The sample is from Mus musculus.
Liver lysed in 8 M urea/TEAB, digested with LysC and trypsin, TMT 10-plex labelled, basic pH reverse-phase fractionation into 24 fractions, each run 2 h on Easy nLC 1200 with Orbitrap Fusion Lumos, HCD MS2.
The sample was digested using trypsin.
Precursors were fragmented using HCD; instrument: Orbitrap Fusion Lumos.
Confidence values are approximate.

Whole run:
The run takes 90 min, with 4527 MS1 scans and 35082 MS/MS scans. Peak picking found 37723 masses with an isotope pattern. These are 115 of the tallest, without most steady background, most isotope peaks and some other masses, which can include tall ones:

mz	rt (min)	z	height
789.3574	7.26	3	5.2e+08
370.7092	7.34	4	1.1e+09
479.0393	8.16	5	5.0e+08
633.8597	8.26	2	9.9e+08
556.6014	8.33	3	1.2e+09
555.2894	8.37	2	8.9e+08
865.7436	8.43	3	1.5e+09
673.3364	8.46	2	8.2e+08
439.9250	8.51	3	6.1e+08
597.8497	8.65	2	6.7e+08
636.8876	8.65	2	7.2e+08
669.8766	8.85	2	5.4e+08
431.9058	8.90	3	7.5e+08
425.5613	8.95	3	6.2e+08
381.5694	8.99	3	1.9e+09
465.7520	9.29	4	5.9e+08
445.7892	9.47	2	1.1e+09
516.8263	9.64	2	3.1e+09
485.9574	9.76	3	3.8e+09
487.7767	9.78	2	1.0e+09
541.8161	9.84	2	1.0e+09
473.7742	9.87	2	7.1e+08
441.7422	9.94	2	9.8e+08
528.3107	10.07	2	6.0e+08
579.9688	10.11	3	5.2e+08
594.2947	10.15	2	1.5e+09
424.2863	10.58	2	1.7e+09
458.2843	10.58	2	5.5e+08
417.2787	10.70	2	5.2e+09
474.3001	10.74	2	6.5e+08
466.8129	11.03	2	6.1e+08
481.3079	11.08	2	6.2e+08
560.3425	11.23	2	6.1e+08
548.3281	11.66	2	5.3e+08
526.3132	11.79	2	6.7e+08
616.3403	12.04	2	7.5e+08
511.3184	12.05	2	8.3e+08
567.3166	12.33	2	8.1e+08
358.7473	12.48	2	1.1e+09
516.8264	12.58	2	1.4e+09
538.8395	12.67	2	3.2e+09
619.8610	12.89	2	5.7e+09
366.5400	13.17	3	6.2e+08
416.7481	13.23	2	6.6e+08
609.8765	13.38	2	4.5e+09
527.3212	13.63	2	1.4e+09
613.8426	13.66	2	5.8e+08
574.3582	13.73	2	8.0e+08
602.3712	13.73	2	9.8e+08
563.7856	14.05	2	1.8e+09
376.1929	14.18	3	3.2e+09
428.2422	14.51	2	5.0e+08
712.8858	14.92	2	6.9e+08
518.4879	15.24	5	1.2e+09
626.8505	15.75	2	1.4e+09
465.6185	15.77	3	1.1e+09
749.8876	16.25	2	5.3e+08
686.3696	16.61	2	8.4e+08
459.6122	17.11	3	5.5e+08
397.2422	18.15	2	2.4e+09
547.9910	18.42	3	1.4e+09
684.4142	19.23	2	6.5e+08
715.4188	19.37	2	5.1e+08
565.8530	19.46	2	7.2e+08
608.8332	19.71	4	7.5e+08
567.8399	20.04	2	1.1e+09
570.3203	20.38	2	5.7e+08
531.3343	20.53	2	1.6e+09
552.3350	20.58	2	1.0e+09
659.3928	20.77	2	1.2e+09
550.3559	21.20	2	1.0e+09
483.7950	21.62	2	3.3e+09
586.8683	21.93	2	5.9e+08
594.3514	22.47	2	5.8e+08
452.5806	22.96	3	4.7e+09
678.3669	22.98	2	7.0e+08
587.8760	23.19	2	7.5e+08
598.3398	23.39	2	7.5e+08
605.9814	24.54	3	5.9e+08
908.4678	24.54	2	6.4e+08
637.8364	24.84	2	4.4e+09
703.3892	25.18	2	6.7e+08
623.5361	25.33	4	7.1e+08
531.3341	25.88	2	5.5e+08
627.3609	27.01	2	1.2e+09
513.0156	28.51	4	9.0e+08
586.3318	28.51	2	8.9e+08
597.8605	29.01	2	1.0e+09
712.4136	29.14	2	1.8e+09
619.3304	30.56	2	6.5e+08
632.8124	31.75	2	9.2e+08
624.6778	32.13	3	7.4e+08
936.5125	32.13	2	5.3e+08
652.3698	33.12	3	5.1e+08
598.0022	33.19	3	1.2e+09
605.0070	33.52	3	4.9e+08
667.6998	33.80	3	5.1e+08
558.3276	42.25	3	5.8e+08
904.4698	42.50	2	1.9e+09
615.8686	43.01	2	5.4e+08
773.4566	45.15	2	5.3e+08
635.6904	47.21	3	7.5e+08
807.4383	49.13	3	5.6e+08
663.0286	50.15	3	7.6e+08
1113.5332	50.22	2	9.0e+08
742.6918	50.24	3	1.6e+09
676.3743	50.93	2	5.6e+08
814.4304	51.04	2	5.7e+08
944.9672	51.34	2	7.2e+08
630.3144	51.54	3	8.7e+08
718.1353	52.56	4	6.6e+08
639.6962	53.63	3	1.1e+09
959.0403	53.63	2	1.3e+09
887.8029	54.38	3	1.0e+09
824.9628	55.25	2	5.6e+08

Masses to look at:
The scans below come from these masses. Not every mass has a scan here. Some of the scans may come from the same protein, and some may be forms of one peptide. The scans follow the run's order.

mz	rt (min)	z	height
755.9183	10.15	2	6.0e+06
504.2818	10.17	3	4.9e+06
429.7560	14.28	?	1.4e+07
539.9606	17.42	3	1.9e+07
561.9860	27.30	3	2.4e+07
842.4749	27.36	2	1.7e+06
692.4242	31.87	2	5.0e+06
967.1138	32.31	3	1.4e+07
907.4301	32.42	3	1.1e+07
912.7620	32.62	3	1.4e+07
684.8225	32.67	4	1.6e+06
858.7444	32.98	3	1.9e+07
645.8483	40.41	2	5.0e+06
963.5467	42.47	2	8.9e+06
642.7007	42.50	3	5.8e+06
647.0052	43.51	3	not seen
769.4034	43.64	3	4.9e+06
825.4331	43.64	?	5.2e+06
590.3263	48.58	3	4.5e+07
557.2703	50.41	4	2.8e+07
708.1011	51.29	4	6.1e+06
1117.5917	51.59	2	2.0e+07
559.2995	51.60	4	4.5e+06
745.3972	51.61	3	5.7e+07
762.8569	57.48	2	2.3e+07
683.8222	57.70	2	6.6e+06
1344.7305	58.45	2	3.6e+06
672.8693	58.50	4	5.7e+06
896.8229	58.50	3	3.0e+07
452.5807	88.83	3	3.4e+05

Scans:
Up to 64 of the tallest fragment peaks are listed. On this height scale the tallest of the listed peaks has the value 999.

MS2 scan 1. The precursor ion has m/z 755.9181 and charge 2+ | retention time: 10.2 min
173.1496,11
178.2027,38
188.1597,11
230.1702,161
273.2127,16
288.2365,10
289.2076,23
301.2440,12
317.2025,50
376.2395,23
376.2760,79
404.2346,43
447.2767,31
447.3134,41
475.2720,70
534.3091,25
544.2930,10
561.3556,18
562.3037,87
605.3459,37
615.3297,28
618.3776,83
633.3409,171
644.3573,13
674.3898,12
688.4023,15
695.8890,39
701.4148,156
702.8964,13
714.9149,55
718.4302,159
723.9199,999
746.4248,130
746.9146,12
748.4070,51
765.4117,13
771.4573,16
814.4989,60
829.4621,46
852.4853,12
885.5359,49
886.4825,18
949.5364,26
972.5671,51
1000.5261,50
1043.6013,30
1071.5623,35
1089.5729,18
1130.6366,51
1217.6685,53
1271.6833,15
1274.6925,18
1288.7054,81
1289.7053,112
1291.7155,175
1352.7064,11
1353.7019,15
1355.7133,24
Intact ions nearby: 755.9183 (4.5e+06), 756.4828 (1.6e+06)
Call: [TMT6plex]-SSASAIM[Oxidation]GNAK[TMT6plex] (0.99)
Protein: Hemoglobin subunit beta-1 (Hbb-b1, P02088) (or a close relative)
Fragment ions: 230.1702: intact tag, 289.2076: a1, 317.2025: b1, 376.2395: a2, 376.2760: y1, 404.2346: b2, 447.2767: a3, 447.3134: y2, 475.2720: b3, 534.3091: a4, 544.2930: b4-H2O, 561.3556: y3, 562.3037: b4, 605.3459: a5, 615.3297: b5-H2O, 618.3776: y4, 633.3409: b5, 701.4148: y5-CH4SO, 718.4302: a6, 723.9199: p-CH4SO 2+, 746.4248: b6, 746.9146: p-H2O 2+, 765.4117: y5, 814.4989: y6-CH4SO, 829.4621: b7-CH4SO, 885.5359: y7-CH4SO, 886.4825: b8-CH4SO, 949.5364: y7, 972.5671: y8-CH4SO, 1000.5261: b9-CH4SO, 1043.6013: y9-CH4SO, 1071.5623: b10-CH4SO, 1130.6366: y10-CH4SO

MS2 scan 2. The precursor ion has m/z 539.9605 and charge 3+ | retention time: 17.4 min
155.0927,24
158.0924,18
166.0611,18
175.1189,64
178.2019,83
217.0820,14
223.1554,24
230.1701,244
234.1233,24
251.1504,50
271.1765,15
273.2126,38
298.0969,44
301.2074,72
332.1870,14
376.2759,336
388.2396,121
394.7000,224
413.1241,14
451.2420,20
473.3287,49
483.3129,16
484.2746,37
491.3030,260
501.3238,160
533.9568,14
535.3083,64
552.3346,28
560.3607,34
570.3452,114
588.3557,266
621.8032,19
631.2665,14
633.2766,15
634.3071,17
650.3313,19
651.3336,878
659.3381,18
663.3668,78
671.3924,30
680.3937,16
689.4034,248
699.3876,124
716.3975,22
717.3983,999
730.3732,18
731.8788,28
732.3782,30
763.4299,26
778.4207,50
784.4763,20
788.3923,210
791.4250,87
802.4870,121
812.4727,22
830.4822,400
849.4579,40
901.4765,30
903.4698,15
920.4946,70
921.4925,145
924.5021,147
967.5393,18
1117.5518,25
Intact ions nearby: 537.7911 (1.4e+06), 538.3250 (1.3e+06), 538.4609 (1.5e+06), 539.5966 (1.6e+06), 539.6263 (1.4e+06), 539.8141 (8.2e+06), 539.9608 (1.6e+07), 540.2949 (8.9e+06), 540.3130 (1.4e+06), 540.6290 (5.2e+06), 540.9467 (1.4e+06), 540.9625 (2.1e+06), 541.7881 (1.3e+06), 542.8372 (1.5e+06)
Call: [TMT6plex]-ASLSELHC[Carbamidomethyl]DK[TMT6plex] (0.99)
Protein: Hemoglobin subunit beta-1 (Hbb-b1, P02088) (or a close relative)
Fragment ions: 217.0820: SE internal, 223.1554: LH-CO internal, 230.1701: intact tag, 251.1504: LH internal, 273.2126: a1, 298.0969: HC[Carbamidomethyl] internal, 301.2074: b1, 376.2759: y1, 388.2396: b2, 394.7000: y4 2+, 413.1241: HC[Carbamidomethyl]D internal, 451.2420: y5 2+, 473.3287: a3, 483.3129: b3-H2O, 484.2746: b7 2+, 491.3030: y2, 501.3238: b3, 533.9568: p-H2O 3+, 560.3607: a4, 570.3452: b4-H2O, 588.3557: b4, 621.8032: b9 2+, 634.3071: y3-NH3, 650.3313: y9-H2O 2+, 651.3336: y3, 659.3381: y9 2+, 689.4034: a5, 699.3876: b5-H2O, 717.3983: b5, 788.3923: y4, 802.4870: a6, 812.4727: b6-H2O, 830.4822: b6, 901.4765: y5, 967.5393: b7, 1117.5518: y7

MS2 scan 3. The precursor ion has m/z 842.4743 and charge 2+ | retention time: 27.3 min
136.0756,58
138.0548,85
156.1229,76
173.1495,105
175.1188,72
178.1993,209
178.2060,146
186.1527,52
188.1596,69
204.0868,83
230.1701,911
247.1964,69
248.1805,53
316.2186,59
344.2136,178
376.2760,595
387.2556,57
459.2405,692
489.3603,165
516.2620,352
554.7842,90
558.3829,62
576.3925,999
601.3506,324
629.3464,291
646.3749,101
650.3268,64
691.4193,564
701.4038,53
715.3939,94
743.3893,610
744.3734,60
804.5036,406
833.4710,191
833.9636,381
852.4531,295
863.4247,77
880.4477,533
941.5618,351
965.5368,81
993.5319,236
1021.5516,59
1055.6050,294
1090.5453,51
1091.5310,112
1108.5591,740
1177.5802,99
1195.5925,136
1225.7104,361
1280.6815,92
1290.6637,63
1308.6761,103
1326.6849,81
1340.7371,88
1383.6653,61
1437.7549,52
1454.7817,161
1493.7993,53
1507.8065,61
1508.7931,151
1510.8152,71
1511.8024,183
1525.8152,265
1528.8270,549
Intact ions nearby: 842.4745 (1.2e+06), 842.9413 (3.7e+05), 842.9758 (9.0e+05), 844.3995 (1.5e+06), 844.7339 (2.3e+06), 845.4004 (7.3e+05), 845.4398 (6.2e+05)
Call: [TMT6plex]-NDGLNHLDSLK[TMT6plex] (0.99)
Protein: Hemoglobin subunit beta-1 (Hbb-b1, P02088) (or a close relative)
Fragment ions: 230.1701: intact tag, 316.2186: a1, 344.2136: b1, 376.2760: y1, 459.2405: b2, 489.3603: y2, 516.2620: b3, 554.7842: b8 2+, 558.3829: y3-H2O, 576.3925: y3, 601.3506: a4, 629.3464: b4, 691.4193: y4, 715.3939: a5, 743.3893: b5, 804.5036: y5, 833.4710: p-H2O 2+, 833.9636: p-NH3 2+, 852.4531: a6, 863.4247: b6-NH3, 880.4477: b6, 941.5618: y6, 965.5368: a7, 993.5319: b7, 1055.6050: y7, 1090.5453: b8-H2O, 1091.5310: b8-NH3, 1108.5591: b8, 1177.5802: b9-H2O, 1195.5925: b9, 1225.7104: y9, 1280.6815: a10, 1290.6637: b10-H2O, 1308.6761: b10, 1340.7371: y10

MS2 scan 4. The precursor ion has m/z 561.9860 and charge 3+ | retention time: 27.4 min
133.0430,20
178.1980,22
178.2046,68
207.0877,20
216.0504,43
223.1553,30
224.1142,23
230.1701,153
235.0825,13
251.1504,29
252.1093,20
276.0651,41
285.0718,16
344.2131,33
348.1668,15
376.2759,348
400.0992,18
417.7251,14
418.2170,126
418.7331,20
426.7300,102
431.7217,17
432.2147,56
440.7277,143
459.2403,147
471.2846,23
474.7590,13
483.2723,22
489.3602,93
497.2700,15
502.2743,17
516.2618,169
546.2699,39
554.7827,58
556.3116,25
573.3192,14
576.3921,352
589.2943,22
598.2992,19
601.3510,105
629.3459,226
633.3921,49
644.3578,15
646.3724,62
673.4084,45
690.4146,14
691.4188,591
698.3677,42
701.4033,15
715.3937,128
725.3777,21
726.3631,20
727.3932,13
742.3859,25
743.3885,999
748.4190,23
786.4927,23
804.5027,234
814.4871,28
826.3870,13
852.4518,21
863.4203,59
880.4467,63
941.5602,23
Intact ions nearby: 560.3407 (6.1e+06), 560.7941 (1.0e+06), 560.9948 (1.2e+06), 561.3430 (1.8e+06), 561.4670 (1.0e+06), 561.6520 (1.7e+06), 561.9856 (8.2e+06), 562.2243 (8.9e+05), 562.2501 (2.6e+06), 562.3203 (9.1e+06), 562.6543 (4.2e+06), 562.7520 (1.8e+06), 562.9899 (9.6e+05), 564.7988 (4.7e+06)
The same neutral mass as scan 3, at another charge and at about the same time. Shared peaks include that scan's b6, b8 2+, y1, y2, y3, y4, y5 and y6.
Call: [TMT6plex]-NDGLNHLDSLK[TMT6plex] (0.99)
Protein: Hemoglobin subunit beta-1 (Hbb-b1, P02088) (or a close relative)
Fragment ions: 223.1553: HL-CO internal, 224.1142: NH-CO internal, 230.1701: intact tag, 251.1504: HL internal, 252.1093: NH internal, 344.2131: b1, 376.2759: y1, 431.7217: b6-H2O 2+, 432.2147: b6-NH3 2+, 440.7277: b6 2+, 459.2403: b2, 471.2846: y6 2+, 489.3602: y2, 497.2700: b7 2+, 516.2618: b3, 546.2699: b8-NH3 2+, 554.7827: b8 2+, 556.3116: p-NH3 3+, 576.3921: y3, 589.2943: b9-H2O 2+, 598.2992: b9 2+, 601.3510: a4, 629.3459: b4, 673.4084: y4-H2O, 691.4188: y4, 715.3937: a5, 725.3777: b5-H2O, 726.3631: b5-NH3, 743.3885: b5, 786.4927: y5-H2O, 804.5027: y5, 852.4518: a6, 863.4203: b6-NH3, 880.4467: b6, 941.5602: y6

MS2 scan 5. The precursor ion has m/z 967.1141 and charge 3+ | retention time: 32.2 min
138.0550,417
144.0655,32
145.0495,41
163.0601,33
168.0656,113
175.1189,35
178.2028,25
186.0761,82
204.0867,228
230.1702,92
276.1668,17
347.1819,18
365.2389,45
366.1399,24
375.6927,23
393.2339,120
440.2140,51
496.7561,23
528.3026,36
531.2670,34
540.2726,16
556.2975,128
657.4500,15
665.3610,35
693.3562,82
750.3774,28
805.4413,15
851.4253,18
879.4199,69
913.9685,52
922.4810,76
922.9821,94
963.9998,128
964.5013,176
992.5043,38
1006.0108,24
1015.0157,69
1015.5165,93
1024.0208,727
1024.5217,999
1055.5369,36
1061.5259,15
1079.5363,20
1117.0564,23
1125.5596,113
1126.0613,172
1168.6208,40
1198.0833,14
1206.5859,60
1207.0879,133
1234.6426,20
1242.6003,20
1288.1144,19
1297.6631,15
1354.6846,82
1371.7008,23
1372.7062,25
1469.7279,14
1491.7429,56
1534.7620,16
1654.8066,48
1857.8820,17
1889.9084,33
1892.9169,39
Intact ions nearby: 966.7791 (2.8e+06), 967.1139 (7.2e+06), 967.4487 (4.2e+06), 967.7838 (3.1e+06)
Call: [TMT6plex]-YYHGELSYLN[Glycan:HexNAc2Hex4]VTR as its M+1 isotope (0.90)
Protein: Cathepsin D (Ctsd, P18242)
Fragment ions: 138.0550: oxonium HexNAc fragment, 144.0655: oxonium HexNAc fragment, 168.0656: oxonium HexNAc-2H2O, 175.1189: y1, 186.0761: oxonium HexNAc-H2O, 204.0867: oxonium HexNAc, 230.1702: intact tag, 276.1668: y2, 347.1819: b3 2+, 365.2389: a1, 366.1399: oxonium HexHexNAc, 375.6927: b4 2+, 393.2339: b1, 440.2140: b5 2+, 496.7561: b6 2+, 528.3026: a2, 531.2670: b7-H2O 2+, 540.2726: b7 2+, 556.2975: b2, 665.3610: a3, 693.3562: b3, 750.3774: b4, 851.4253: a5, 879.4199: b5, 922.4810: Y0 2+, 922.9821: Y0 2+ M+1, 992.5043: b6, 1024.0208: Y1 2+, 1024.5217: Y1 2+ M+1, 1061.5259: b7-H2O, 1079.5363: b7, 1125.5596: Y2 2+, 1126.0613: Y2 2+ M+1, 1206.5859: Y3 2+, 1207.0879: Y3 2+ M+1, 1242.6003: b8, 1469.7279: b10

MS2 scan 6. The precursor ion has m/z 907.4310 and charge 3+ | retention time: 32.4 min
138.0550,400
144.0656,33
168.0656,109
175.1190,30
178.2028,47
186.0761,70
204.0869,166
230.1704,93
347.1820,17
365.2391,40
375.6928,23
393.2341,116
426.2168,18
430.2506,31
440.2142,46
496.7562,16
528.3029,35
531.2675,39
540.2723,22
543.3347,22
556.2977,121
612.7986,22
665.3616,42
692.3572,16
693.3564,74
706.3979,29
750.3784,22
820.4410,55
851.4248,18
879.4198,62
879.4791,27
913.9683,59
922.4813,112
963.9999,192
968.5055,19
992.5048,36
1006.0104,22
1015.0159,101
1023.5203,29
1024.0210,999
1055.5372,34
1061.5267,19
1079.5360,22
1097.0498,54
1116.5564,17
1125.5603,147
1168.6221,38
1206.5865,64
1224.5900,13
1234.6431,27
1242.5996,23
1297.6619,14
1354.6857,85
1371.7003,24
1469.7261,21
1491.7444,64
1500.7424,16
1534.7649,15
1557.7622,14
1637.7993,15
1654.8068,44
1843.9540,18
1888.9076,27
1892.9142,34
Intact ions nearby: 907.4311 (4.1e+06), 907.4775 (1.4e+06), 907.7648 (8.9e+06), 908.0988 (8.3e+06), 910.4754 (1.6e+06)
Call: [TMT6plex]-YYHGELSYLN[Glycan:HexNAc2Hex2Fuc1]VTR (0.90)
Protein: Cathepsin D (Ctsd, P18242)
Fragment ions: 138.0550: oxonium HexNAc fragment, 144.0656: oxonium HexNAc fragment, 168.0656: oxonium HexNAc-2H2O, 175.1190: y1, 186.0761: oxonium HexNAc-H2O, 204.0869: oxonium HexNAc, 230.1704: intact tag, 347.1820: b3 2+, 365.2391: a1, 375.6928: b4 2+, 393.2341: b1, 440.2142: b5 2+, 496.7562: b6 2+, 528.3029: a2, 531.2675: b7-H2O 2+, 540.2723: b7 2+, 556.2977: b2, 612.7986: b8-H2O 2+, 665.3616: a3, 693.3564: b3, 750.3784: b4, 851.4248: a5, 879.4198: b5, 922.4813: Y0 2+, 992.5048: b6, 1024.0210: Y1 2+, 1061.5267: b7-H2O, 1079.5360: b7, 1097.0498: Y1+Fuc 2+, 1125.5603: Y2 2+, 1206.5865: Y3 2+, 1224.5900: b8-H2O, 1242.5996: b8, 1469.7261: b10, 1843.9540: Y0

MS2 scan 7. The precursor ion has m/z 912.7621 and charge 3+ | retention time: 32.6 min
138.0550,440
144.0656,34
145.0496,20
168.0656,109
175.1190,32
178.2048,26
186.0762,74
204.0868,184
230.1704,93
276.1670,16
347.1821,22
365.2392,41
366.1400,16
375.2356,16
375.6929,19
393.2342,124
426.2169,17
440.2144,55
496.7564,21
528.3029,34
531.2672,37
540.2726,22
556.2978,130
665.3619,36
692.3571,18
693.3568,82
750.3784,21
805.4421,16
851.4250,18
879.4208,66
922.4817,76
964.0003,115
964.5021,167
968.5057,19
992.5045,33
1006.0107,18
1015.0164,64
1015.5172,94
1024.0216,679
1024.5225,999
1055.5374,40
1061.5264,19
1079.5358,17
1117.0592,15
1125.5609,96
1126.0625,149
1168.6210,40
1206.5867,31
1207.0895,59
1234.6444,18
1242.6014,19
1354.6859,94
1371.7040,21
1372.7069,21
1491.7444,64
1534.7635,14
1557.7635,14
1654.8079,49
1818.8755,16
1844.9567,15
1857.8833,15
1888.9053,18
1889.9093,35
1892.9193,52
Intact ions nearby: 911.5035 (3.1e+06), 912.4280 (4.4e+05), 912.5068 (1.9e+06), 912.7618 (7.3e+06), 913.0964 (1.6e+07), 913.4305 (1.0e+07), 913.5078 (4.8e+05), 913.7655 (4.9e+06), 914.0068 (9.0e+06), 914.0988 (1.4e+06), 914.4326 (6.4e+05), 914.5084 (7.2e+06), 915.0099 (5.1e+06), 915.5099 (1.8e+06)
Call: [TMT6plex]-YYHGELSYLN[Glycan:HexNAc2Hex3]VTR (0.90)
Protein: Cathepsin D (Ctsd, P18242)
Fragment ions: 138.0550: oxonium HexNAc fragment, 144.0656: oxonium HexNAc fragment, 168.0656: oxonium HexNAc-2H2O, 175.1190: y1, 186.0762: oxonium HexNAc-H2O, 204.0868: oxonium HexNAc, 230.1704: intact tag, 276.1670: y2, 347.1821: b3 2+, 365.2392: a1, 366.1400: oxonium HexHexNAc, 375.2356: y3, 375.6929: b4 2+, 393.2342: b1, 440.2144: b5 2+, 496.7564: b6 2+, 528.3029: a2, 531.2672: b7-H2O 2+, 540.2726: b7 2+, 556.2978: b2, 665.3619: a3, 693.3568: b3, 750.3784: b4, 851.4250: a5, 879.4208: b5, 922.4817: Y0 2+, 992.5045: b6, 1024.0216: Y1 2+, 1024.5225: Y1 2+ M+1, 1061.5264: b7-H2O, 1079.5358: b7, 1125.5609: Y2 2+, 1126.0625: Y2 2+ M+1, 1206.5867: Y3 2+, 1207.0895: Y3 2+ M+1, 1242.6014: b8

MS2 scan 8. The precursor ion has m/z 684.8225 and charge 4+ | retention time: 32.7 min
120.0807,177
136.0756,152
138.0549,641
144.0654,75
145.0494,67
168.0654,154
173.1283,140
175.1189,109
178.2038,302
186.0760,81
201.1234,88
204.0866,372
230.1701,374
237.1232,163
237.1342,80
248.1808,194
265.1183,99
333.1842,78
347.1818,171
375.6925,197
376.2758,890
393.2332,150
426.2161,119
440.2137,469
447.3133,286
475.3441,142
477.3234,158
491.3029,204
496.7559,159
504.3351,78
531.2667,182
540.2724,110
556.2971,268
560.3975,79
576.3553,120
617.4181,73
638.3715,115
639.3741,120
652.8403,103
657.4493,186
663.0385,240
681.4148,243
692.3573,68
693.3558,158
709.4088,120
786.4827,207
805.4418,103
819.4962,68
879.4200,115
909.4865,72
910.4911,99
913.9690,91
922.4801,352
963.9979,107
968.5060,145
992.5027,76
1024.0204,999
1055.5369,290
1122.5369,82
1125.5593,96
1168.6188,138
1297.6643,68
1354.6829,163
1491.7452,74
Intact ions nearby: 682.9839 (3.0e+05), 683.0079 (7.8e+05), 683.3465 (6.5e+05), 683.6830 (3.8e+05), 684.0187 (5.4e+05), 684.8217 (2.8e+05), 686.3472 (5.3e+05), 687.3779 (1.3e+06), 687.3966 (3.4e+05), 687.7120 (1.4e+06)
Call: [TMT6plex]-YYHGELSYLN[Glycan:HexNAc2Hex3]VTR (0.90)
Protein: Cathepsin D (Ctsd, P18242)
Fragment ions: 136.0756: imm. Y, 138.0549: oxonium HexNAc fragment, 144.0654: oxonium HexNAc fragment, 168.0654: oxonium HexNAc-2H2O, 173.1283: LS-CO internal, 175.1189: y1, 186.0760: oxonium HexNAc-H2O, 201.1234: LS internal, 204.0866: oxonium HexNAc, 230.1701: intact tag, 347.1818: b3 2+, 375.6925: b4 2+, 393.2332: b1, 440.2137: b5 2+, 496.7559: b6 2+, 531.2667: b7-H2O 2+, 540.2724: b7 2+, 556.2971: b2, 693.3558: b3, 879.4200: b5, 922.4801: Y0 2+, 992.5027: b6, 1024.0204: Y1 2+, 1125.5593: Y2 2+

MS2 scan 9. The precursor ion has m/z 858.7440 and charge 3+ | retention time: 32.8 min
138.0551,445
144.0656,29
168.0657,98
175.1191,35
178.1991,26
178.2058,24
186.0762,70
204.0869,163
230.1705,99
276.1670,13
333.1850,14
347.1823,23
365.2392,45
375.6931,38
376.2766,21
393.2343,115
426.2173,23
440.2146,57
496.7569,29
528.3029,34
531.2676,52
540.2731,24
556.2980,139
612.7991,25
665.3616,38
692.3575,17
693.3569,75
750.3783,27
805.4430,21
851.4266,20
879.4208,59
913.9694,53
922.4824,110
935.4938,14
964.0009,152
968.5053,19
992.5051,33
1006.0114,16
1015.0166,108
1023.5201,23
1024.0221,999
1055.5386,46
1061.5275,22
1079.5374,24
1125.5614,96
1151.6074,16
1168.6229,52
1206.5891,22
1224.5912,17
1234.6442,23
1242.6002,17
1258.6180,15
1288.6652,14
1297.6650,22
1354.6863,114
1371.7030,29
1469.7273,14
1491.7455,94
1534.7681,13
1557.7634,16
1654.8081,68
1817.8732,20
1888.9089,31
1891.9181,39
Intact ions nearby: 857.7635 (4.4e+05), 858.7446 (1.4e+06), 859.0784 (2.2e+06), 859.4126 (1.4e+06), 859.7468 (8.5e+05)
Call: [TMT6plex]-YYHGELSYLN[Glycan:HexNAc2Hex2]VTR (0.90)
Protein: Cathepsin D (Ctsd, P18242)
Fragment ions: 138.0551: oxonium HexNAc fragment, 144.0656: oxonium HexNAc fragment, 168.0657: oxonium HexNAc-2H2O, 175.1191: y1, 186.0762: oxonium HexNAc-H2O, 204.0869: oxonium HexNAc, 230.1705: intact tag, 276.1670: y2, 347.1823: b3 2+, 365.2392: a1, 375.6931: b4 2+, 393.2343: b1, 440.2146: b5 2+, 496.7569: b6 2+, 528.3029: a2, 531.2676: b7-H2O 2+, 540.2731: b7 2+, 556.2980: b2, 612.7991: b8-H2O 2+, 665.3616: a3, 693.3569: b3, 750.3783: b4, 851.4266: a5, 879.4208: b5, 922.4824: Y0 2+, 992.5051: b6, 1024.0221: Y1 2+, 1061.5275: b7-H2O, 1079.5374: b7, 1125.5614: Y2 2+, 1151.6074: y10, 1206.5891: Y3 2+, 1224.5912: b8-H2O, 1242.6002: b8, 1288.6652: y11, 1469.7273: b10

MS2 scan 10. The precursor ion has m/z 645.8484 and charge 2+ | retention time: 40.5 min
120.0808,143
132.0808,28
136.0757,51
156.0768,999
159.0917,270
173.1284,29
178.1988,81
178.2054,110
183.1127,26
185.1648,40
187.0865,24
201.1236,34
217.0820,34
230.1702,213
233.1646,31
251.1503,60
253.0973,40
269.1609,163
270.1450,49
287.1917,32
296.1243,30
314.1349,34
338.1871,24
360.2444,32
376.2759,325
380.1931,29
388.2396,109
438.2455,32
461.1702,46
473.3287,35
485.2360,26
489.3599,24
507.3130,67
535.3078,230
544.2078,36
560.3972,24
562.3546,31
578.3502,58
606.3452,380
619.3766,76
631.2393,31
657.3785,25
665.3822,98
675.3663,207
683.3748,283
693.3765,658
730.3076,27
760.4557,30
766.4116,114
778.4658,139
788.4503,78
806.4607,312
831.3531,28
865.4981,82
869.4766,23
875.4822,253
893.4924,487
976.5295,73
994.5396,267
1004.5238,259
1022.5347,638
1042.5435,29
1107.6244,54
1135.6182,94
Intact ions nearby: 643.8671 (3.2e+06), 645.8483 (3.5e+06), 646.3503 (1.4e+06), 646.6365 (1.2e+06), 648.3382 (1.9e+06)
Call: [TMT6plex]-GTFASLSELH (0.99)
Protein: Hemoglobin subunit beta-1 (Hbb-b1, P02088) (or a close relative)
Fragment ions: 120.0808: imm. F, 156.0768: y1, 173.1284: SL-CO internal, 183.1127: SL-H2O internal, 201.1236: SL internal, 217.0820: SE internal, 230.1702: intact tag, 251.1503: y2-H2O, 269.1609: y2, 287.1917: b1, 360.2444: a2, 380.1931: y3-H2O, 388.2396: b2, 485.2360: y4, 507.3130: a3, 535.3078: b3, 578.3502: a4, 606.3452: b4, 665.3822: a5, 675.3663: b5-H2O, 693.3765: b5, 778.4658: a6, 788.4503: b6-H2O, 806.4607: b6, 865.4981: a7, 875.4822: b7-H2O, 893.4924: b7, 994.5396: a8, 1022.5347: b8, 1107.6244: a9, 1135.6182: b9

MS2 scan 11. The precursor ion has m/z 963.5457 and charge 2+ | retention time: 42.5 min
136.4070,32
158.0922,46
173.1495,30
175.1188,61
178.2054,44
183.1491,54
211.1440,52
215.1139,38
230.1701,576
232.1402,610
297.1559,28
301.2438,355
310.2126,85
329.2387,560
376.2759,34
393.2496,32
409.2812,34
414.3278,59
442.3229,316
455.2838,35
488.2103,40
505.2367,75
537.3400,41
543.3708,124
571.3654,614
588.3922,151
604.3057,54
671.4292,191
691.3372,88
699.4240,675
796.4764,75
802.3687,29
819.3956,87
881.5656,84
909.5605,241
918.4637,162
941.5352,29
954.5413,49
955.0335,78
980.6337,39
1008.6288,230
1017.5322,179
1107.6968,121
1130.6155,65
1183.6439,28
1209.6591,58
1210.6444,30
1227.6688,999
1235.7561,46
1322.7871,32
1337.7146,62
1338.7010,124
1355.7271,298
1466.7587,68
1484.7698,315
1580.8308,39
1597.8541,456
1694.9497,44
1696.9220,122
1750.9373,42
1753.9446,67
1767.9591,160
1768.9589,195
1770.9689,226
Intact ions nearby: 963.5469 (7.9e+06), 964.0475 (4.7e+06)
Call: [TMT6plex]-VLEQPIVVQSVGTDGR (0.99)
Protein: Large ribosomal subunit protein mL37 (Mrpl37, Q921S7)
Fragment ions: 158.0922: y1-NH3, 175.1188: y1, 183.1491: PI-CO internal, 211.1440: PI internal, 215.1139: y2-NH3, 230.1701: intact tag, 232.1402: y2, 301.2438: a1, 310.2126: PIV internal, 329.2387: b1, 409.2812: PIVV internal, 414.3278: a2, 442.3229: b2, 488.2103: y5-NH3, 505.2367: y5, 537.3400: PIVVQ internal, 543.3708: a3, 571.3654: b3, 604.3057: y6, 671.4292: a4, 691.3372: y7, 699.4240: b4, 796.4764: b5, 802.3687: y8-NH3, 819.3956: y8, 881.5656: a6, 909.5605: b6, 918.4637: y9, 954.5413: p-H2O 2+, 955.0335: p-NH3 2+, 980.6337: a7, 1008.6288: b7, 1017.5322: y10, 1107.6968: b8, 1130.6155: y11, 1209.6591: y12-H2O, 1210.6444: y12-NH3, 1227.6688: y12, 1235.7561: b9, 1322.7871: b10, 1337.7146: y13-H2O, 1338.7010: y13-NH3, 1355.7271: y13, 1466.7587: y14-H2O, 1484.7698: y14, 1580.8308: y15-NH3, 1597.8541: y15, 1694.9497: b14

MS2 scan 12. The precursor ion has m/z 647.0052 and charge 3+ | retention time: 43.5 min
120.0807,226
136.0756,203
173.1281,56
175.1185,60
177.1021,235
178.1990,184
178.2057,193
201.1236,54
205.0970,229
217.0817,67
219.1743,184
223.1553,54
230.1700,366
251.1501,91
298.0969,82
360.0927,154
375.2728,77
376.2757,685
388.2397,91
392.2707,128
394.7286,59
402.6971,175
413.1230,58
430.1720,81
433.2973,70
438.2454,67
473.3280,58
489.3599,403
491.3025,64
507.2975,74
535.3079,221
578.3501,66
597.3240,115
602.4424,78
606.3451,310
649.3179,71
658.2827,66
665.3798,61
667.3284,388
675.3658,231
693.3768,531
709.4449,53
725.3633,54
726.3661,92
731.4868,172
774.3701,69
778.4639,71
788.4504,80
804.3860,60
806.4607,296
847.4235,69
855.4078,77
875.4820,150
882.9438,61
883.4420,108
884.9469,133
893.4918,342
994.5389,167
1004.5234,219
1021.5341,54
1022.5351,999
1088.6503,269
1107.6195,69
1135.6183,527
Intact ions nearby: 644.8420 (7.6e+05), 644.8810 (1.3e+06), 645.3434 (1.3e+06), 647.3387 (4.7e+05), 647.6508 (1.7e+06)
Call: not identified

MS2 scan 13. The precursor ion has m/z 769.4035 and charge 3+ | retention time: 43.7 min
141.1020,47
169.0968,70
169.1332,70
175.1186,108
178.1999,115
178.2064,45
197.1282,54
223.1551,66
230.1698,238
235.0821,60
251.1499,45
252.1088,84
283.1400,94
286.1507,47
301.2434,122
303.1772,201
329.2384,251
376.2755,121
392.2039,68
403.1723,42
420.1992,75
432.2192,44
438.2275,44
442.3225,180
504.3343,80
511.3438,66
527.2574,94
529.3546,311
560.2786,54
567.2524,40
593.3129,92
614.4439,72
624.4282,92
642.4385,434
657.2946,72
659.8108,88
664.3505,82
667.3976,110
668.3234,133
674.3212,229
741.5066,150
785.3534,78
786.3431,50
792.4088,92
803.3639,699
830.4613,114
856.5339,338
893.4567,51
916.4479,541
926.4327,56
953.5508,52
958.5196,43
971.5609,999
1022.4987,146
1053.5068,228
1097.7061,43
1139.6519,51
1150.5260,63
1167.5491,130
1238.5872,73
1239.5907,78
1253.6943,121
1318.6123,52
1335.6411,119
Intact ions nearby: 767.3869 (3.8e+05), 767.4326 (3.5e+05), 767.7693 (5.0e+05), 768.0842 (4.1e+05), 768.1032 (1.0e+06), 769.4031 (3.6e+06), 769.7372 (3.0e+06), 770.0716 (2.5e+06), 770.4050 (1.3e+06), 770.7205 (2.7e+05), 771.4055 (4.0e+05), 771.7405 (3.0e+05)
Call: [TMT6plex]-VLSLVDDPANHIENQEQR (0.99)
Protein: Large ribosomal subunit protein mL37 (Mrpl37, Q921S7)
Fragment ions: 141.1020: PA-CO internal, 169.0968: PA internal, 175.1186: y1, 223.1551: HI-CO internal, 230.1698: intact tag, 251.1499: HI internal, 252.1088: NH internal, 283.1400: PAN internal, 286.1507: y2-NH3, 301.2434: a1, 303.1772: y2, 329.2384: b1, 420.1992: PANH internal, 432.2192: y3, 442.3225: b2, 511.3438: b3-H2O, 527.2574: y8 2+, 529.3546: b3, 560.2786: y4, 614.4439: a4, 624.4282: b4-H2O, 642.4385: b4, 657.2946: y5-NH3, 659.8108: y11-NH3 2+, 668.3234: y11 2+, 674.3212: y5, 741.5066: b5, 785.3534: y6-H2O, 786.3431: y6-NH3, 803.3639: y6, 856.5339: b6, 916.4479: y7, 953.5508: b7-H2O, 971.5609: b7, 1053.5068: y8, 1139.6519: b9, 1150.5260: y9-NH3, 1167.5491: y9, 1238.5872: y10, 1239.5907: y10 M+1, 1253.6943: b10, 1318.6123: y11-NH3, 1335.6411: y11

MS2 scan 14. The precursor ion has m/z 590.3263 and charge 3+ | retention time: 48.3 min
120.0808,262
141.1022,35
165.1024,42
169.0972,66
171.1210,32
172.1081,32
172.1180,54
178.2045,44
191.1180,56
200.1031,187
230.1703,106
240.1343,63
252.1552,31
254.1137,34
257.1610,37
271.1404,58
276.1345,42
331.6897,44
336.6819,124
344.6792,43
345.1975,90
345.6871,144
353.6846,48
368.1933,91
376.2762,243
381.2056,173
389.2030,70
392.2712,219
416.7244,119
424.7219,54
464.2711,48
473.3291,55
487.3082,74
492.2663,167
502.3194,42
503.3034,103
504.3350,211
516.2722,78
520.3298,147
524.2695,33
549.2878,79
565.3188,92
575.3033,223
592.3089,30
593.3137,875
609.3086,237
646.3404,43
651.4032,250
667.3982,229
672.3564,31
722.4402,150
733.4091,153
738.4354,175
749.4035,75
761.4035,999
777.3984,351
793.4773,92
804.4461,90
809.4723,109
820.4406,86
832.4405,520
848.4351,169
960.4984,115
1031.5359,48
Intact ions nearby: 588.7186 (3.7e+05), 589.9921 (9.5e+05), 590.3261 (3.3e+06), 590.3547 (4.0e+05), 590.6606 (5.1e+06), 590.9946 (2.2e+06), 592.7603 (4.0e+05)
Call: none found

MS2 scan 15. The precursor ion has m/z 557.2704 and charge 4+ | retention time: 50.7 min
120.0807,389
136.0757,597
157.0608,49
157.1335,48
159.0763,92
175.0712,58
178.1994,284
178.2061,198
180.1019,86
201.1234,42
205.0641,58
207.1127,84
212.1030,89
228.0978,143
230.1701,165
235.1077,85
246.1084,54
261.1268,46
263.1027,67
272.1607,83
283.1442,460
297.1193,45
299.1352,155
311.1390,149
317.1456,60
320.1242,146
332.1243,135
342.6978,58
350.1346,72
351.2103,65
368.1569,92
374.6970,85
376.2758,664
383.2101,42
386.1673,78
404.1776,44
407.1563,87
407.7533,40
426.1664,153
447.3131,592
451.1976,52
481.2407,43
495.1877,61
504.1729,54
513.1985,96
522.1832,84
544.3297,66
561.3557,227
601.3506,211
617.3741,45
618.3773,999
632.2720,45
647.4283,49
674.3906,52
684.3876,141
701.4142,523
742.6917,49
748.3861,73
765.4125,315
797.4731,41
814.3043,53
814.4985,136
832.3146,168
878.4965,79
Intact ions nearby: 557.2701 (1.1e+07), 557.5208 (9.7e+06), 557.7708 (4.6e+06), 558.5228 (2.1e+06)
Compared with scan 1, this peptide measures about 715.23 Da heavier. The peaks in common include scan 1's y1, y2, y3, y4 and y5.
Call: YFDSFGDLSSASAIM[Oxidation]GNAK[TMT6plex] (0.99)
Protein: Hemoglobin subunit beta-1 (Hbb-b1, P02088) (or a close relative)
Fragment ions: 120.0807: imm. F, 136.0757: imm. Y, 157.0608: SS-H2O internal, 159.0763: SA internal, 175.0712: SS internal, 201.1234: LS internal, 205.0641: M[Oxidation]G internal, 207.1127: SF-CO internal, 228.0978: SSA-H2O internal, 230.1701: intact tag, 235.1077: SF internal, 246.1084: SSA internal, 261.1268: IM[Oxidation] internal, 263.1027: FD internal, 272.1607: SAI internal, 283.1442: a2, 311.1390: b2, 317.1456: SASA internal, 320.1242: FGD internal, 332.1243: FDS-H2O internal, 350.1346: FDS internal, 351.2103: y5-CH4SO 2+, 374.6970: y5-NH3 2+, 376.2758: y1, 383.2101: y5 2+, 407.1563: DSFG internal, 426.1664: b3, 447.3131: y2, 495.1877: b4-H2O, 513.1985: b4, 544.3297: y3-NH3, 561.3557: y3, 601.3506: y4-NH3, 618.3773: y4, 701.4142: y5-CH4SO, 742.6917: p 3+, 748.3861: y5-NH3, 765.4125: y5, 814.3043: b7-H2O, 814.4985: y6-CH4SO, 832.3146: b7, 878.4965: y6

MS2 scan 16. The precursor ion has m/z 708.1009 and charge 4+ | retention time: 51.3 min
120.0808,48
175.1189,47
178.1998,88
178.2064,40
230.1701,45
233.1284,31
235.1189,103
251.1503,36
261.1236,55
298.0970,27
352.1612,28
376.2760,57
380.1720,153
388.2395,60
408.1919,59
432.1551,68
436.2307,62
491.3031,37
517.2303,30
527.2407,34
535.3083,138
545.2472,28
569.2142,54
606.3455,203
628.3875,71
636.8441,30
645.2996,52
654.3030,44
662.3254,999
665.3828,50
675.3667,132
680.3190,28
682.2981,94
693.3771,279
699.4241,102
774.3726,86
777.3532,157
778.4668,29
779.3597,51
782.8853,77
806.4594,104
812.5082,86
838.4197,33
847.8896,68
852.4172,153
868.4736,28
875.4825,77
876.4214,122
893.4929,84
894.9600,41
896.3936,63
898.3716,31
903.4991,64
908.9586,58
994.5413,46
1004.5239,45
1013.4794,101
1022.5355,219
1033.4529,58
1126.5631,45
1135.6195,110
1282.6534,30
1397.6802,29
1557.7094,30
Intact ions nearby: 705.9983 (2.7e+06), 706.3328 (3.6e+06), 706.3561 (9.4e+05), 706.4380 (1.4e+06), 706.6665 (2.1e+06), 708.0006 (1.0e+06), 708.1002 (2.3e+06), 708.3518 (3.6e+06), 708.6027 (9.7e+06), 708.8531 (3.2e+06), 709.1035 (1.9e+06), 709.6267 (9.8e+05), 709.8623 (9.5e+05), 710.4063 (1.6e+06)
Against scan 10, the neutral mass is about 1538.69 Da heavier. Recurring here: that scan's b2, b3, b4, b5, b6, b7, b8 and b9.
Call: [TMT6plex]-GTFASLSELHC[Carbamidomethyl]DRLHVDPENFR (0.99)
Protein: a variant or close relative of Hemoglobin subunit beta-1 (Hbb-b1, P02088)
Fragment ions: 120.0808: imm. F, 175.1189: y1, 230.1701: intact tag, 251.1503: LH internal, 298.0970: HC[Carbamidomethyl] internal, 352.1612: HVD internal, 380.1720: y6-H2O 2+, 388.2395: b2, 436.2307: y3, 535.3083: b3, 545.2472: C[Carbamidomethyl]DRL internal, 606.3455: b4, 636.8441: b10 2+, 645.2996: y5-NH3, 662.3254: y5, 665.3828: a5, 675.3667: b5-H2O, 693.3771: b5, 774.3726: b12 2+, 777.3532: y6, 778.4668: a6, 779.3597: y12 2+, 806.4594: b6, 847.8896: y13 2+, 852.4172: b13 2+, 875.4825: b7-H2O, 876.4214: y7, 893.4929: b7, 908.9586: b14 2+, 994.5413: a8, 1004.5239: b8-H2O, 1013.4794: y8, 1022.5355: b8, 1126.5631: y9, 1135.6195: b9, 1282.6534: y10, 1397.6802: y11, 1557.7094: y12

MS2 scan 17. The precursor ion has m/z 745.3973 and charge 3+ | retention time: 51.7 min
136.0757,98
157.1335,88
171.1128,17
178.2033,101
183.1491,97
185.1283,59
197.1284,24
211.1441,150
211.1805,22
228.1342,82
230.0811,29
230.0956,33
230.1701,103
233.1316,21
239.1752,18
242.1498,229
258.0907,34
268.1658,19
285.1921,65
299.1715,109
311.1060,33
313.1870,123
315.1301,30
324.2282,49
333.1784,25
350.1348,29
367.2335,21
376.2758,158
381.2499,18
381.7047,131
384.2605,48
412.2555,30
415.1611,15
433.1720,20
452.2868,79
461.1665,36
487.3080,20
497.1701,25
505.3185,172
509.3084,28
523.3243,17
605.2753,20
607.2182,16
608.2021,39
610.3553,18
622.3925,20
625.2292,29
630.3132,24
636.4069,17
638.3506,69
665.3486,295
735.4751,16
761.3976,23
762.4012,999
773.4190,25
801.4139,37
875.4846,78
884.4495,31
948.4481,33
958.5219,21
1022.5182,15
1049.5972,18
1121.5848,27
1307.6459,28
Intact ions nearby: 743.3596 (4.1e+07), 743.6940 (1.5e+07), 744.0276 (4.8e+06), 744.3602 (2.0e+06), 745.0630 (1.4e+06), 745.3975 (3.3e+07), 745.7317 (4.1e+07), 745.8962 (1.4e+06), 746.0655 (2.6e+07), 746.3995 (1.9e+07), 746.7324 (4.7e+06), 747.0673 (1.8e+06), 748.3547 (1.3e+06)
Call: AIGAVPLIQGEYM[Oxidation]IPC[Carbamidomethyl]EK[TMT6plex] (0.99)
Protein: Cathepsin D (Ctsd, P18242)
Fragment ions: 136.0757: imm. Y, 157.1335: a2, 171.1128: IG internal, 183.1491: PL-CO internal, 185.1283: b2, 197.1284: VP internal, 211.1441: PL internal, 228.1342: GAV internal, 230.0956: PC[Carbamidomethyl]-CO internal, 230.1701: intact tag, 242.1498: b3, 258.0907: PC[Carbamidomethyl] internal, 268.1658: AVP internal, 285.1921: a4, 299.1715: IQG internal, 311.1060: YM[Oxidation] internal, 313.1870: b4, 315.1301: QGE internal, 324.2282: PLI internal, 333.1784: y3 2+, 350.1348: GEY internal, 376.2758: y1, 381.2499: AVPL internal, 381.7047: y4 2+, 384.2605: a5, 412.2555: b5, 452.2868: PLIQ internal, 487.3080: y2-H2O, 497.1701: GEYM[Oxidation] internal, 505.3185: y2, 509.3084: b6, 622.3925: b7, 638.3506: PLIQGE internal, 665.3486: y3, 735.4751: b8, 762.4012: y4, 875.4846: y5, 958.5219: y6-CH4SO, 1022.5182: y6, 1049.5972: b11, 1121.5848: y7-CH4SO, 1307.6459: y9-CH4SO

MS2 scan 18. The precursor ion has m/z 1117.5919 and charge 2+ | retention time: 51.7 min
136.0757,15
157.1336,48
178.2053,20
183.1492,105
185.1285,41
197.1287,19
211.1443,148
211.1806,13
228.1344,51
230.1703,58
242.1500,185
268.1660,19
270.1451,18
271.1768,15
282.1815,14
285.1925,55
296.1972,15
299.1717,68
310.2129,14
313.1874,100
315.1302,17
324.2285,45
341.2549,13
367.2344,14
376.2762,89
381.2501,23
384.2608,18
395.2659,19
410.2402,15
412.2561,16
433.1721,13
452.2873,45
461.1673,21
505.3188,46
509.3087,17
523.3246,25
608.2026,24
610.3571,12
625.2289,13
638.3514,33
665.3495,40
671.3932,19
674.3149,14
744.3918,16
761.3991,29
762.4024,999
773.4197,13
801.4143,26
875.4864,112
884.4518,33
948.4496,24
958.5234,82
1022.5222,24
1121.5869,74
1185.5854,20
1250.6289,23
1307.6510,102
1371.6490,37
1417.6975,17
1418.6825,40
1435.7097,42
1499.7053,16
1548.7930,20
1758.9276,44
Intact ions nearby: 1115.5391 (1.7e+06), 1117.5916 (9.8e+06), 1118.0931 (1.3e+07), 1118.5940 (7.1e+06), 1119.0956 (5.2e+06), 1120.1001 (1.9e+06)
The same neutral mass as scan 17, in a different charge state and at about the same time. Shared peaks include scan 17's b5, b6, y1, y2, y3, y4, y5 and y6.
Call: AIGAVPLIQGEYM[Oxidation]IPC[Carbamidomethyl]EK[TMT6plex] (0.99)
Protein: Cathepsin D (Ctsd, P18242)
Fragment ions: 136.0757: imm. Y, 157.1336: a2, 183.1492: PL-CO internal, 185.1285: b2, 197.1287: VP internal, 211.1443: PL internal, 228.1344: GAV internal, 230.1703: intact tag, 242.1500: b3, 268.1660: AVP internal, 285.1925: a4, 299.1717: IQG internal, 310.2129: VPL internal, 313.1874: b4, 315.1302: QGE internal, 324.2285: PLI internal, 376.2762: y1, 381.2501: AVPL internal, 384.2608: a5, 412.2561: b5, 452.2873: PLIQ internal, 505.3188: y2, 509.3087: b6, 638.3514: PLIQGE internal, 665.3495: y3, 744.3918: y4-H2O, 762.4024: y4, 875.4864: y5, 958.5234: y6-CH4SO, 1022.5222: y6, 1121.5869: y7-CH4SO, 1185.5854: y7, 1250.6289: y8-CH4SO, 1307.6510: y9-CH4SO, 1371.6490: y9, 1435.7097: y10-CH4SO, 1499.7053: y10, 1548.7930: y11-CH4SO, 1758.9276: y13-CH4SO

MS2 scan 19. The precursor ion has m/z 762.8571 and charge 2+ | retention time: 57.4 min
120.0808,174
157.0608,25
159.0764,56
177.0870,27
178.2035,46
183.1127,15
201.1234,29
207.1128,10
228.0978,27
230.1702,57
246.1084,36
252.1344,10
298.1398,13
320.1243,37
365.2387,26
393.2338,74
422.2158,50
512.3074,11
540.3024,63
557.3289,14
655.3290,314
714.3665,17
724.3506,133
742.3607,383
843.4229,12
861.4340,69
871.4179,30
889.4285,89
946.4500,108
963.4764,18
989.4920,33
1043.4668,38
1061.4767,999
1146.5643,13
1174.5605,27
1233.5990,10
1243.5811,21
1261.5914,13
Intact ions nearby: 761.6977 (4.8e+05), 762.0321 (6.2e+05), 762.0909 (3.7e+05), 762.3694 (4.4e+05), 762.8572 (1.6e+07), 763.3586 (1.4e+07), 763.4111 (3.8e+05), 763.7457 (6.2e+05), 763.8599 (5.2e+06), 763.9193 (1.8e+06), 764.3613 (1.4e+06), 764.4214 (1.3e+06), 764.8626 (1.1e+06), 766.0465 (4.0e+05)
Call: [TMT6plex]-YFDSFGDLSSAS (0.99)
Protein: Hemoglobin subunit beta-1 (Hbb-b1, P02088) (or a close relative)
Fragment ions: 120.0808: imm. F, 159.0764: y2-H2O, 177.0870: y2, 183.1127: LS-H2O internal, 201.1234: LS internal, 230.1702: intact tag, 246.1084: y3-H2O, 320.1243: FGD internal, 365.2387: a1, 393.2338: b1, 512.3074: a2, 540.3024: b2, 655.3290: b3, 714.3665: a4, 724.3506: b4-H2O, 742.3607: b4, 861.4340: a5, 871.4179: b5-H2O, 889.4285: b5, 946.4500: b6, 1043.4668: b7-H2O, 1061.4767: b7, 1146.5643: a8, 1174.5605: b8, 1233.5990: a9, 1243.5811: b9-H2O, 1261.5914: b9

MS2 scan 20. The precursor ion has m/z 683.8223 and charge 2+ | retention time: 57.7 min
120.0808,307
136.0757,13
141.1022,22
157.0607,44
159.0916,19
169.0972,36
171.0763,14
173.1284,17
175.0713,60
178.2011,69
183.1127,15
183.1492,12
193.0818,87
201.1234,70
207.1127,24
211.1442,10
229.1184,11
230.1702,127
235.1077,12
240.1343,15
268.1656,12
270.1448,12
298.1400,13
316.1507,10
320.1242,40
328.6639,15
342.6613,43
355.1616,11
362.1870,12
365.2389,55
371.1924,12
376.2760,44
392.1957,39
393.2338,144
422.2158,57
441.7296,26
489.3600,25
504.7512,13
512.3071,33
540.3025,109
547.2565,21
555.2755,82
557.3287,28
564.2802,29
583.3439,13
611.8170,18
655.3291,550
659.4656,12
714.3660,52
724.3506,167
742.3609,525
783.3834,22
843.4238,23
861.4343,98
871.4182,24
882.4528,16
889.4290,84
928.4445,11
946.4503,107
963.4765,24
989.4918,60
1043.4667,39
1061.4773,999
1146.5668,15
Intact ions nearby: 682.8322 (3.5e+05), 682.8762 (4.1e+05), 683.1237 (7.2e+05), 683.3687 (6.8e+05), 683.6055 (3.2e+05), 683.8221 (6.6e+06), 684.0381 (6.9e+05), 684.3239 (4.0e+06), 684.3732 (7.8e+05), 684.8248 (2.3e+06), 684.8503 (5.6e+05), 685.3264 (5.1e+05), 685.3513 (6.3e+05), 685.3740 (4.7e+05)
Relative to scan 19, the neutral mass is about 158.07 Da lighter. Recurring here: that scan's b1, b2, b3, b4, b5, b6 and b7.
Call: [TMT6plex]-YFDSFGDLSS (0.99)
Protein: Hemoglobin subunit beta-1 (Hbb-b1, P02088) (or a close relative)
Fragment ions: 120.0808: imm. F, 136.0757: imm. Y, 173.1284: LS-CO internal, 175.0713: y2-H2O, 183.1127: LS-H2O internal, 193.0818: y2, 201.1234: LS internal, 207.1127: SF-CO internal, 229.1184: DL internal, 230.1702: intact tag, 235.1077: SF internal, 298.1400: DLS-H2O internal, 316.1507: DLS internal, 320.1242: FGD internal, 365.2389: a1, 393.2338: b1, 512.3071: a2, 540.3025: b2, 655.3291: b3, 714.3660: a4, 724.3506: b4-H2O, 742.3609: b4, 861.4343: a5, 871.4182: b5-H2O, 889.4290: b5, 928.4445: b6-H2O, 946.4503: b6, 1043.4667: b7-H2O, 1061.4773: b7

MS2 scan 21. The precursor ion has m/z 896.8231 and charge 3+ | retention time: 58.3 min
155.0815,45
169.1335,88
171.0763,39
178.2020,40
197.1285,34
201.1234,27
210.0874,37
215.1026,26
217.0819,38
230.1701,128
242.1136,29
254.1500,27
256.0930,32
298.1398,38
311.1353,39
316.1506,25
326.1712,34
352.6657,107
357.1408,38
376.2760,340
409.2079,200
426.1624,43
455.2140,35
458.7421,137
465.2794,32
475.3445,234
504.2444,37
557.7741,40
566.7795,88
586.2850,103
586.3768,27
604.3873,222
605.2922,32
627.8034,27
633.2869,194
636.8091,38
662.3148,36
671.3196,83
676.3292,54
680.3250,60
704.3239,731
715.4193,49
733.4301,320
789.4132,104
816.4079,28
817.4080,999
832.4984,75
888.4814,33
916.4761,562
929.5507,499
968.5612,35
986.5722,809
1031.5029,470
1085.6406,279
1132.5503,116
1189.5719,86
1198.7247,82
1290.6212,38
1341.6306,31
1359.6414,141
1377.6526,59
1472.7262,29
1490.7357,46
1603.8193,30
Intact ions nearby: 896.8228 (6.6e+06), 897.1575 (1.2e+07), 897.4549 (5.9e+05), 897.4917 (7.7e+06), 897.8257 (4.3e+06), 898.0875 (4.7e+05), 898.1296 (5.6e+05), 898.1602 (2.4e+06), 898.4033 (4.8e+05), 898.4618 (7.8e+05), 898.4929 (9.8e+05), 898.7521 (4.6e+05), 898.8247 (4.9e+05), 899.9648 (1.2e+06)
Call: [TMT6plex]-GGC[Carbamidomethyl]EAIVDTGTSLLVGPVEEVK[TMT6plex] (0.99)
Protein: Cathepsin D (Ctsd, P18242)
Fragment ions: 155.0815: GP internal, 169.1335: PV-CO internal, 197.1285: PV internal, 201.1234: SL internal, 215.1026: VD internal, 217.0819: DT internal, 230.1701: intact tag, 254.1500: VGP internal, 298.1398: VDT-H2O internal, 316.1506: VDT internal, 326.1712: PVE internal, 376.2760: y1, 455.2140: PVEE internal, 465.2794: y6 2+, 475.3445: y2, 504.2444: b3, 586.3768: y3-H2O, 604.3873: y3, 605.2922: a4, 633.2869: b4, 676.3292: a5, 704.3239: b5, 715.4193: y4-H2O, 733.4301: y4, 789.4132: a6, 817.4080: b6, 832.4984: y5, 888.4814: a7, 916.4761: b7, 929.5507: y6, 968.5612: y7-H2O, 986.5722: y7, 1031.5029: b8, 1085.6406: y8, 1132.5503: b9, 1189.5719: b10, 1198.7247: y9, 1290.6212: b11, 1359.6414: b12-H2O, 1377.6526: b12, 1472.7262: b13-H2O, 1490.7357: b13, 1603.8193: b14

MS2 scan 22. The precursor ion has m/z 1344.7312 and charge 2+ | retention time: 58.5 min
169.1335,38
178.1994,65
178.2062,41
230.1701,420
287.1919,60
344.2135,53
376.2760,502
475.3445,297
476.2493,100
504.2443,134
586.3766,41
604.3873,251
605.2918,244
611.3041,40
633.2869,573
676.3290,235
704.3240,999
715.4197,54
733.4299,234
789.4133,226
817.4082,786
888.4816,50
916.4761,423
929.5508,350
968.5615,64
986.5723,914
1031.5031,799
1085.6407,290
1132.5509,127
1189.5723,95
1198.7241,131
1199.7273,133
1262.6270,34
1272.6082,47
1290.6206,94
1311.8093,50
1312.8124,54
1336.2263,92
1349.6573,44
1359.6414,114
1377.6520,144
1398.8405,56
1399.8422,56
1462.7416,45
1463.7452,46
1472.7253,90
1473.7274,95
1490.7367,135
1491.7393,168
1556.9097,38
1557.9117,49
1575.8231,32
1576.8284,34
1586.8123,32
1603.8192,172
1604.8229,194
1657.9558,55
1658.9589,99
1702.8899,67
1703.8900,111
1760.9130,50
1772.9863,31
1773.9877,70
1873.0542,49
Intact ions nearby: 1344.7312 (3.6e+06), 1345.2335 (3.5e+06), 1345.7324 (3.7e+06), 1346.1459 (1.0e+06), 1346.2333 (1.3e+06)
The same neutral mass as scan 21, at another charge and at about the same time. Recurring here: scan 21's y1, y2, y3, y4, y6, y7, y8 and y9.
Call: [TMT6plex]-GGC[Carbamidomethyl]EAIVDTGTSLLVGPVEEVK[TMT6plex] (0.99)
Protein: Cathepsin D (Ctsd, P18242)
Fragment ions: 230.1701: intact tag, 287.1919: b1, 344.2135: b2, 376.2760: y1, 475.3445: y2, 476.2493: a3, 504.2443: b3, 586.3766: y3-H2O, 604.3873: y3, 605.2918: a4, 633.2869: b4, 676.3290: a5, 704.3240: b5, 715.4197: y4-H2O, 733.4299: y4, 789.4133: a6, 817.4082: b6, 888.4816: a7, 916.4761: b7, 929.5508: y6, 968.5615: y7-H2O, 986.5723: y7, 1031.5031: b8, 1085.6407: y8, 1132.5509: b9, 1189.5723: b10, 1198.7241: y9, 1199.7273: y9 M+1, 1262.6270: a11, 1272.6082: b11-H2O, 1290.6206: b11, 1311.8093: y10, 1312.8124: y10 M+1, 1336.2263: p-NH3 2+, 1349.6573: a12, 1359.6414: b12-H2O, 1377.6520: b12, 1398.8405: y11, 1399.8422: y11 M+1, 1462.7416: a13, 1463.7452: a13 M+1, 1472.7253: b13-H2O, 1473.7274: b13-H2O M+1, 1490.7367: b13, 1491.7393: b13 M+1, 1556.9097: y13, 1557.9117: y13 M+1, 1575.8231: a14, 1576.8284: a14 M+1, 1603.8192: b14, 1604.8229: b14 M+1, 1657.9558: y14, 1658.9589: y14 M+1, 1702.8899: b15, 1703.8900: b15 M+1, 1772.9863: y15

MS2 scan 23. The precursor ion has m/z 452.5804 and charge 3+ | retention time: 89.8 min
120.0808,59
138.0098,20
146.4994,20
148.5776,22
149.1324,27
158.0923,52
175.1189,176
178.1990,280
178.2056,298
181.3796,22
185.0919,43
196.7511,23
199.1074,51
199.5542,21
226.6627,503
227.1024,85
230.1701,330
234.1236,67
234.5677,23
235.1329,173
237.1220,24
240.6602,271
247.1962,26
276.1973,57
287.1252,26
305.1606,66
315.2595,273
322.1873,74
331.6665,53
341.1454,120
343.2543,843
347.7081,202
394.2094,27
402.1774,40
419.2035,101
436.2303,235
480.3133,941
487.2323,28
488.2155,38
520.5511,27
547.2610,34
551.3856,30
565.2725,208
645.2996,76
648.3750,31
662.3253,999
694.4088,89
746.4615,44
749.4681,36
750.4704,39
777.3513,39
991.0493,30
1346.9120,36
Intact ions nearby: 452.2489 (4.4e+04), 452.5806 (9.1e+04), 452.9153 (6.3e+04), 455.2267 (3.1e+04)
Compared with scan 16, this peptide measures about 1473.66 Da lighter. The peaks in common include scan 16's y1, y3, y5 and y6.
Call: [TMT6plex]-LHVDPENFR (0.99)
Protein: Hemoglobin subunit beta-1 (Hbb-b1, P02088) (or a close relative)
Fragment ions: 120.0808: imm. F, 158.0923: y1-NH3, 175.1189: y1, 199.1074: PE-CO internal, 227.1024: PE internal, 230.1701: intact tag, 240.6602: b2 2+, 305.1606: y2-NH3, 315.2595: a1, 322.1873: y2, 331.6665: y5 2+, 341.1454: PEN internal, 343.2543: b1, 347.7081: b4 2+, 419.2035: y3-NH3, 436.2303: y3, 480.3133: b2, 488.2155: PENF internal, 547.2610: y4-H2O, 551.3856: a3, 565.2725: y4, 645.2996: y5-NH3, 662.3253: y5, 694.4088: b4, 777.3513: y6

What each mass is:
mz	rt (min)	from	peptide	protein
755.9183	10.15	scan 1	[TMT6plex]-SSASAIM[Oxidation]GNAK[TMT6plex]	Hbb-b1 (or a close relative)
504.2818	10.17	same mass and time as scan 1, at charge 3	[TMT6plex]-SSASAIM[Oxidation]GNAK[TMT6plex]	Hbb-b1 (or a close relative)
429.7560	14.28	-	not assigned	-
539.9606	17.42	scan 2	[TMT6plex]-ASLSELHC[Carbamidomethyl]DK[TMT6plex]	Hbb-b1 (or a close relative)
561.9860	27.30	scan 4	[TMT6plex]-NDGLNHLDSLK[TMT6plex]	Hbb-b1 (or a close relative)
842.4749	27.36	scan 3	[TMT6plex]-NDGLNHLDSLK[TMT6plex]	Hbb-b1 (or a close relative)
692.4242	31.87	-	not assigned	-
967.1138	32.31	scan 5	[TMT6plex]-YYHGELSYLN[Glycan:HexNAc2Hex4]VTR as its M+1 isotope	Ctsd
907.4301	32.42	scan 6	[TMT6plex]-YYHGELSYLN[Glycan:HexNAc2Hex2Fuc1]VTR	Ctsd
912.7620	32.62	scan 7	[TMT6plex]-YYHGELSYLN[Glycan:HexNAc2Hex3]VTR	Ctsd
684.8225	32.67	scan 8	[TMT6plex]-YYHGELSYLN[Glycan:HexNAc2Hex3]VTR	Ctsd
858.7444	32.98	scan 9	[TMT6plex]-YYHGELSYLN[Glycan:HexNAc2Hex2]VTR	Ctsd
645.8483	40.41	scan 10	[TMT6plex]-GTFASLSELH	Hbb-b1 (or a close relative)
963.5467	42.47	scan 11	[TMT6plex]-VLEQPIVVQSVGTDGR	Mrpl37
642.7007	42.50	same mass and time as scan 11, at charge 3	[TMT6plex]-VLEQPIVVQSVGTDGR	Mrpl37
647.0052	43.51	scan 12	not assigned	-
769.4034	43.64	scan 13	[TMT6plex]-VLSLVDDPANHIENQEQR	Mrpl37
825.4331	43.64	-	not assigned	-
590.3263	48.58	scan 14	not assigned	-
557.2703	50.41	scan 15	YFDSFGDLSSASAIM[Oxidation]GNAK[TMT6plex]	Hbb-b1 (or a close relative)
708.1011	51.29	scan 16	[TMT6plex]-GTFASLSELHC[Carbamidomethyl]DRLHVDPENFR	a variant or close relative of Hbb-b1
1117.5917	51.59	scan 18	AIGAVPLIQGEYM[Oxidation]IPC[Carbamidomethyl]EK[TMT6plex]	Ctsd
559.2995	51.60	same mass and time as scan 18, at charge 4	AIGAVPLIQGEYM[Oxidation]IPC[Carbamidomethyl]EK[TMT6plex]	Ctsd
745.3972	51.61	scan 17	AIGAVPLIQGEYM[Oxidation]IPC[Carbamidomethyl]EK[TMT6plex]	Ctsd
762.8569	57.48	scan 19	[TMT6plex]-YFDSFGDLSSAS	Hbb-b1 (or a close relative)
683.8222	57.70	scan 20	[TMT6plex]-YFDSFGDLSS	Hbb-b1 (or a close relative)
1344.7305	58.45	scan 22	[TMT6plex]-GGC[Carbamidomethyl]EAIVDTGTSLLVGPVEEVK[TMT6plex]	Ctsd
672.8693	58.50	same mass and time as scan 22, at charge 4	[TMT6plex]-GGC[Carbamidomethyl]EAIVDTGTSLLVGPVEEVK[TMT6plex]	Ctsd
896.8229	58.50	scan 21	[TMT6plex]-GGC[Carbamidomethyl]EAIVDTGTSLLVGPVEEVK[TMT6plex]	Ctsd
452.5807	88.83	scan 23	[TMT6plex]-LHVDPENFR	Hbb-b1 (or a close relative)

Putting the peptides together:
- Scans 1, 2, 3, 4, 10, 15, 16, 19, 20 and 23: 9 peptides of Hemoglobin subunit beta-1 (Hbb-b1, P02088) or of its close relatives.
- Scans 5, 6, 7, 8, 9, 17, 18, 21 and 22: 3 peptides of Cathepsin D (Ctsd, P18242). These scans cover residues 252-264, 286-307 and 312-329 of its 410 residues.
- Scans 11 and 13: 2 peptides of Large ribosomal subunit protein mL37 (Mrpl37, Q921S7). These scans cover residues 136-153 and 335-350 of its 423 residues.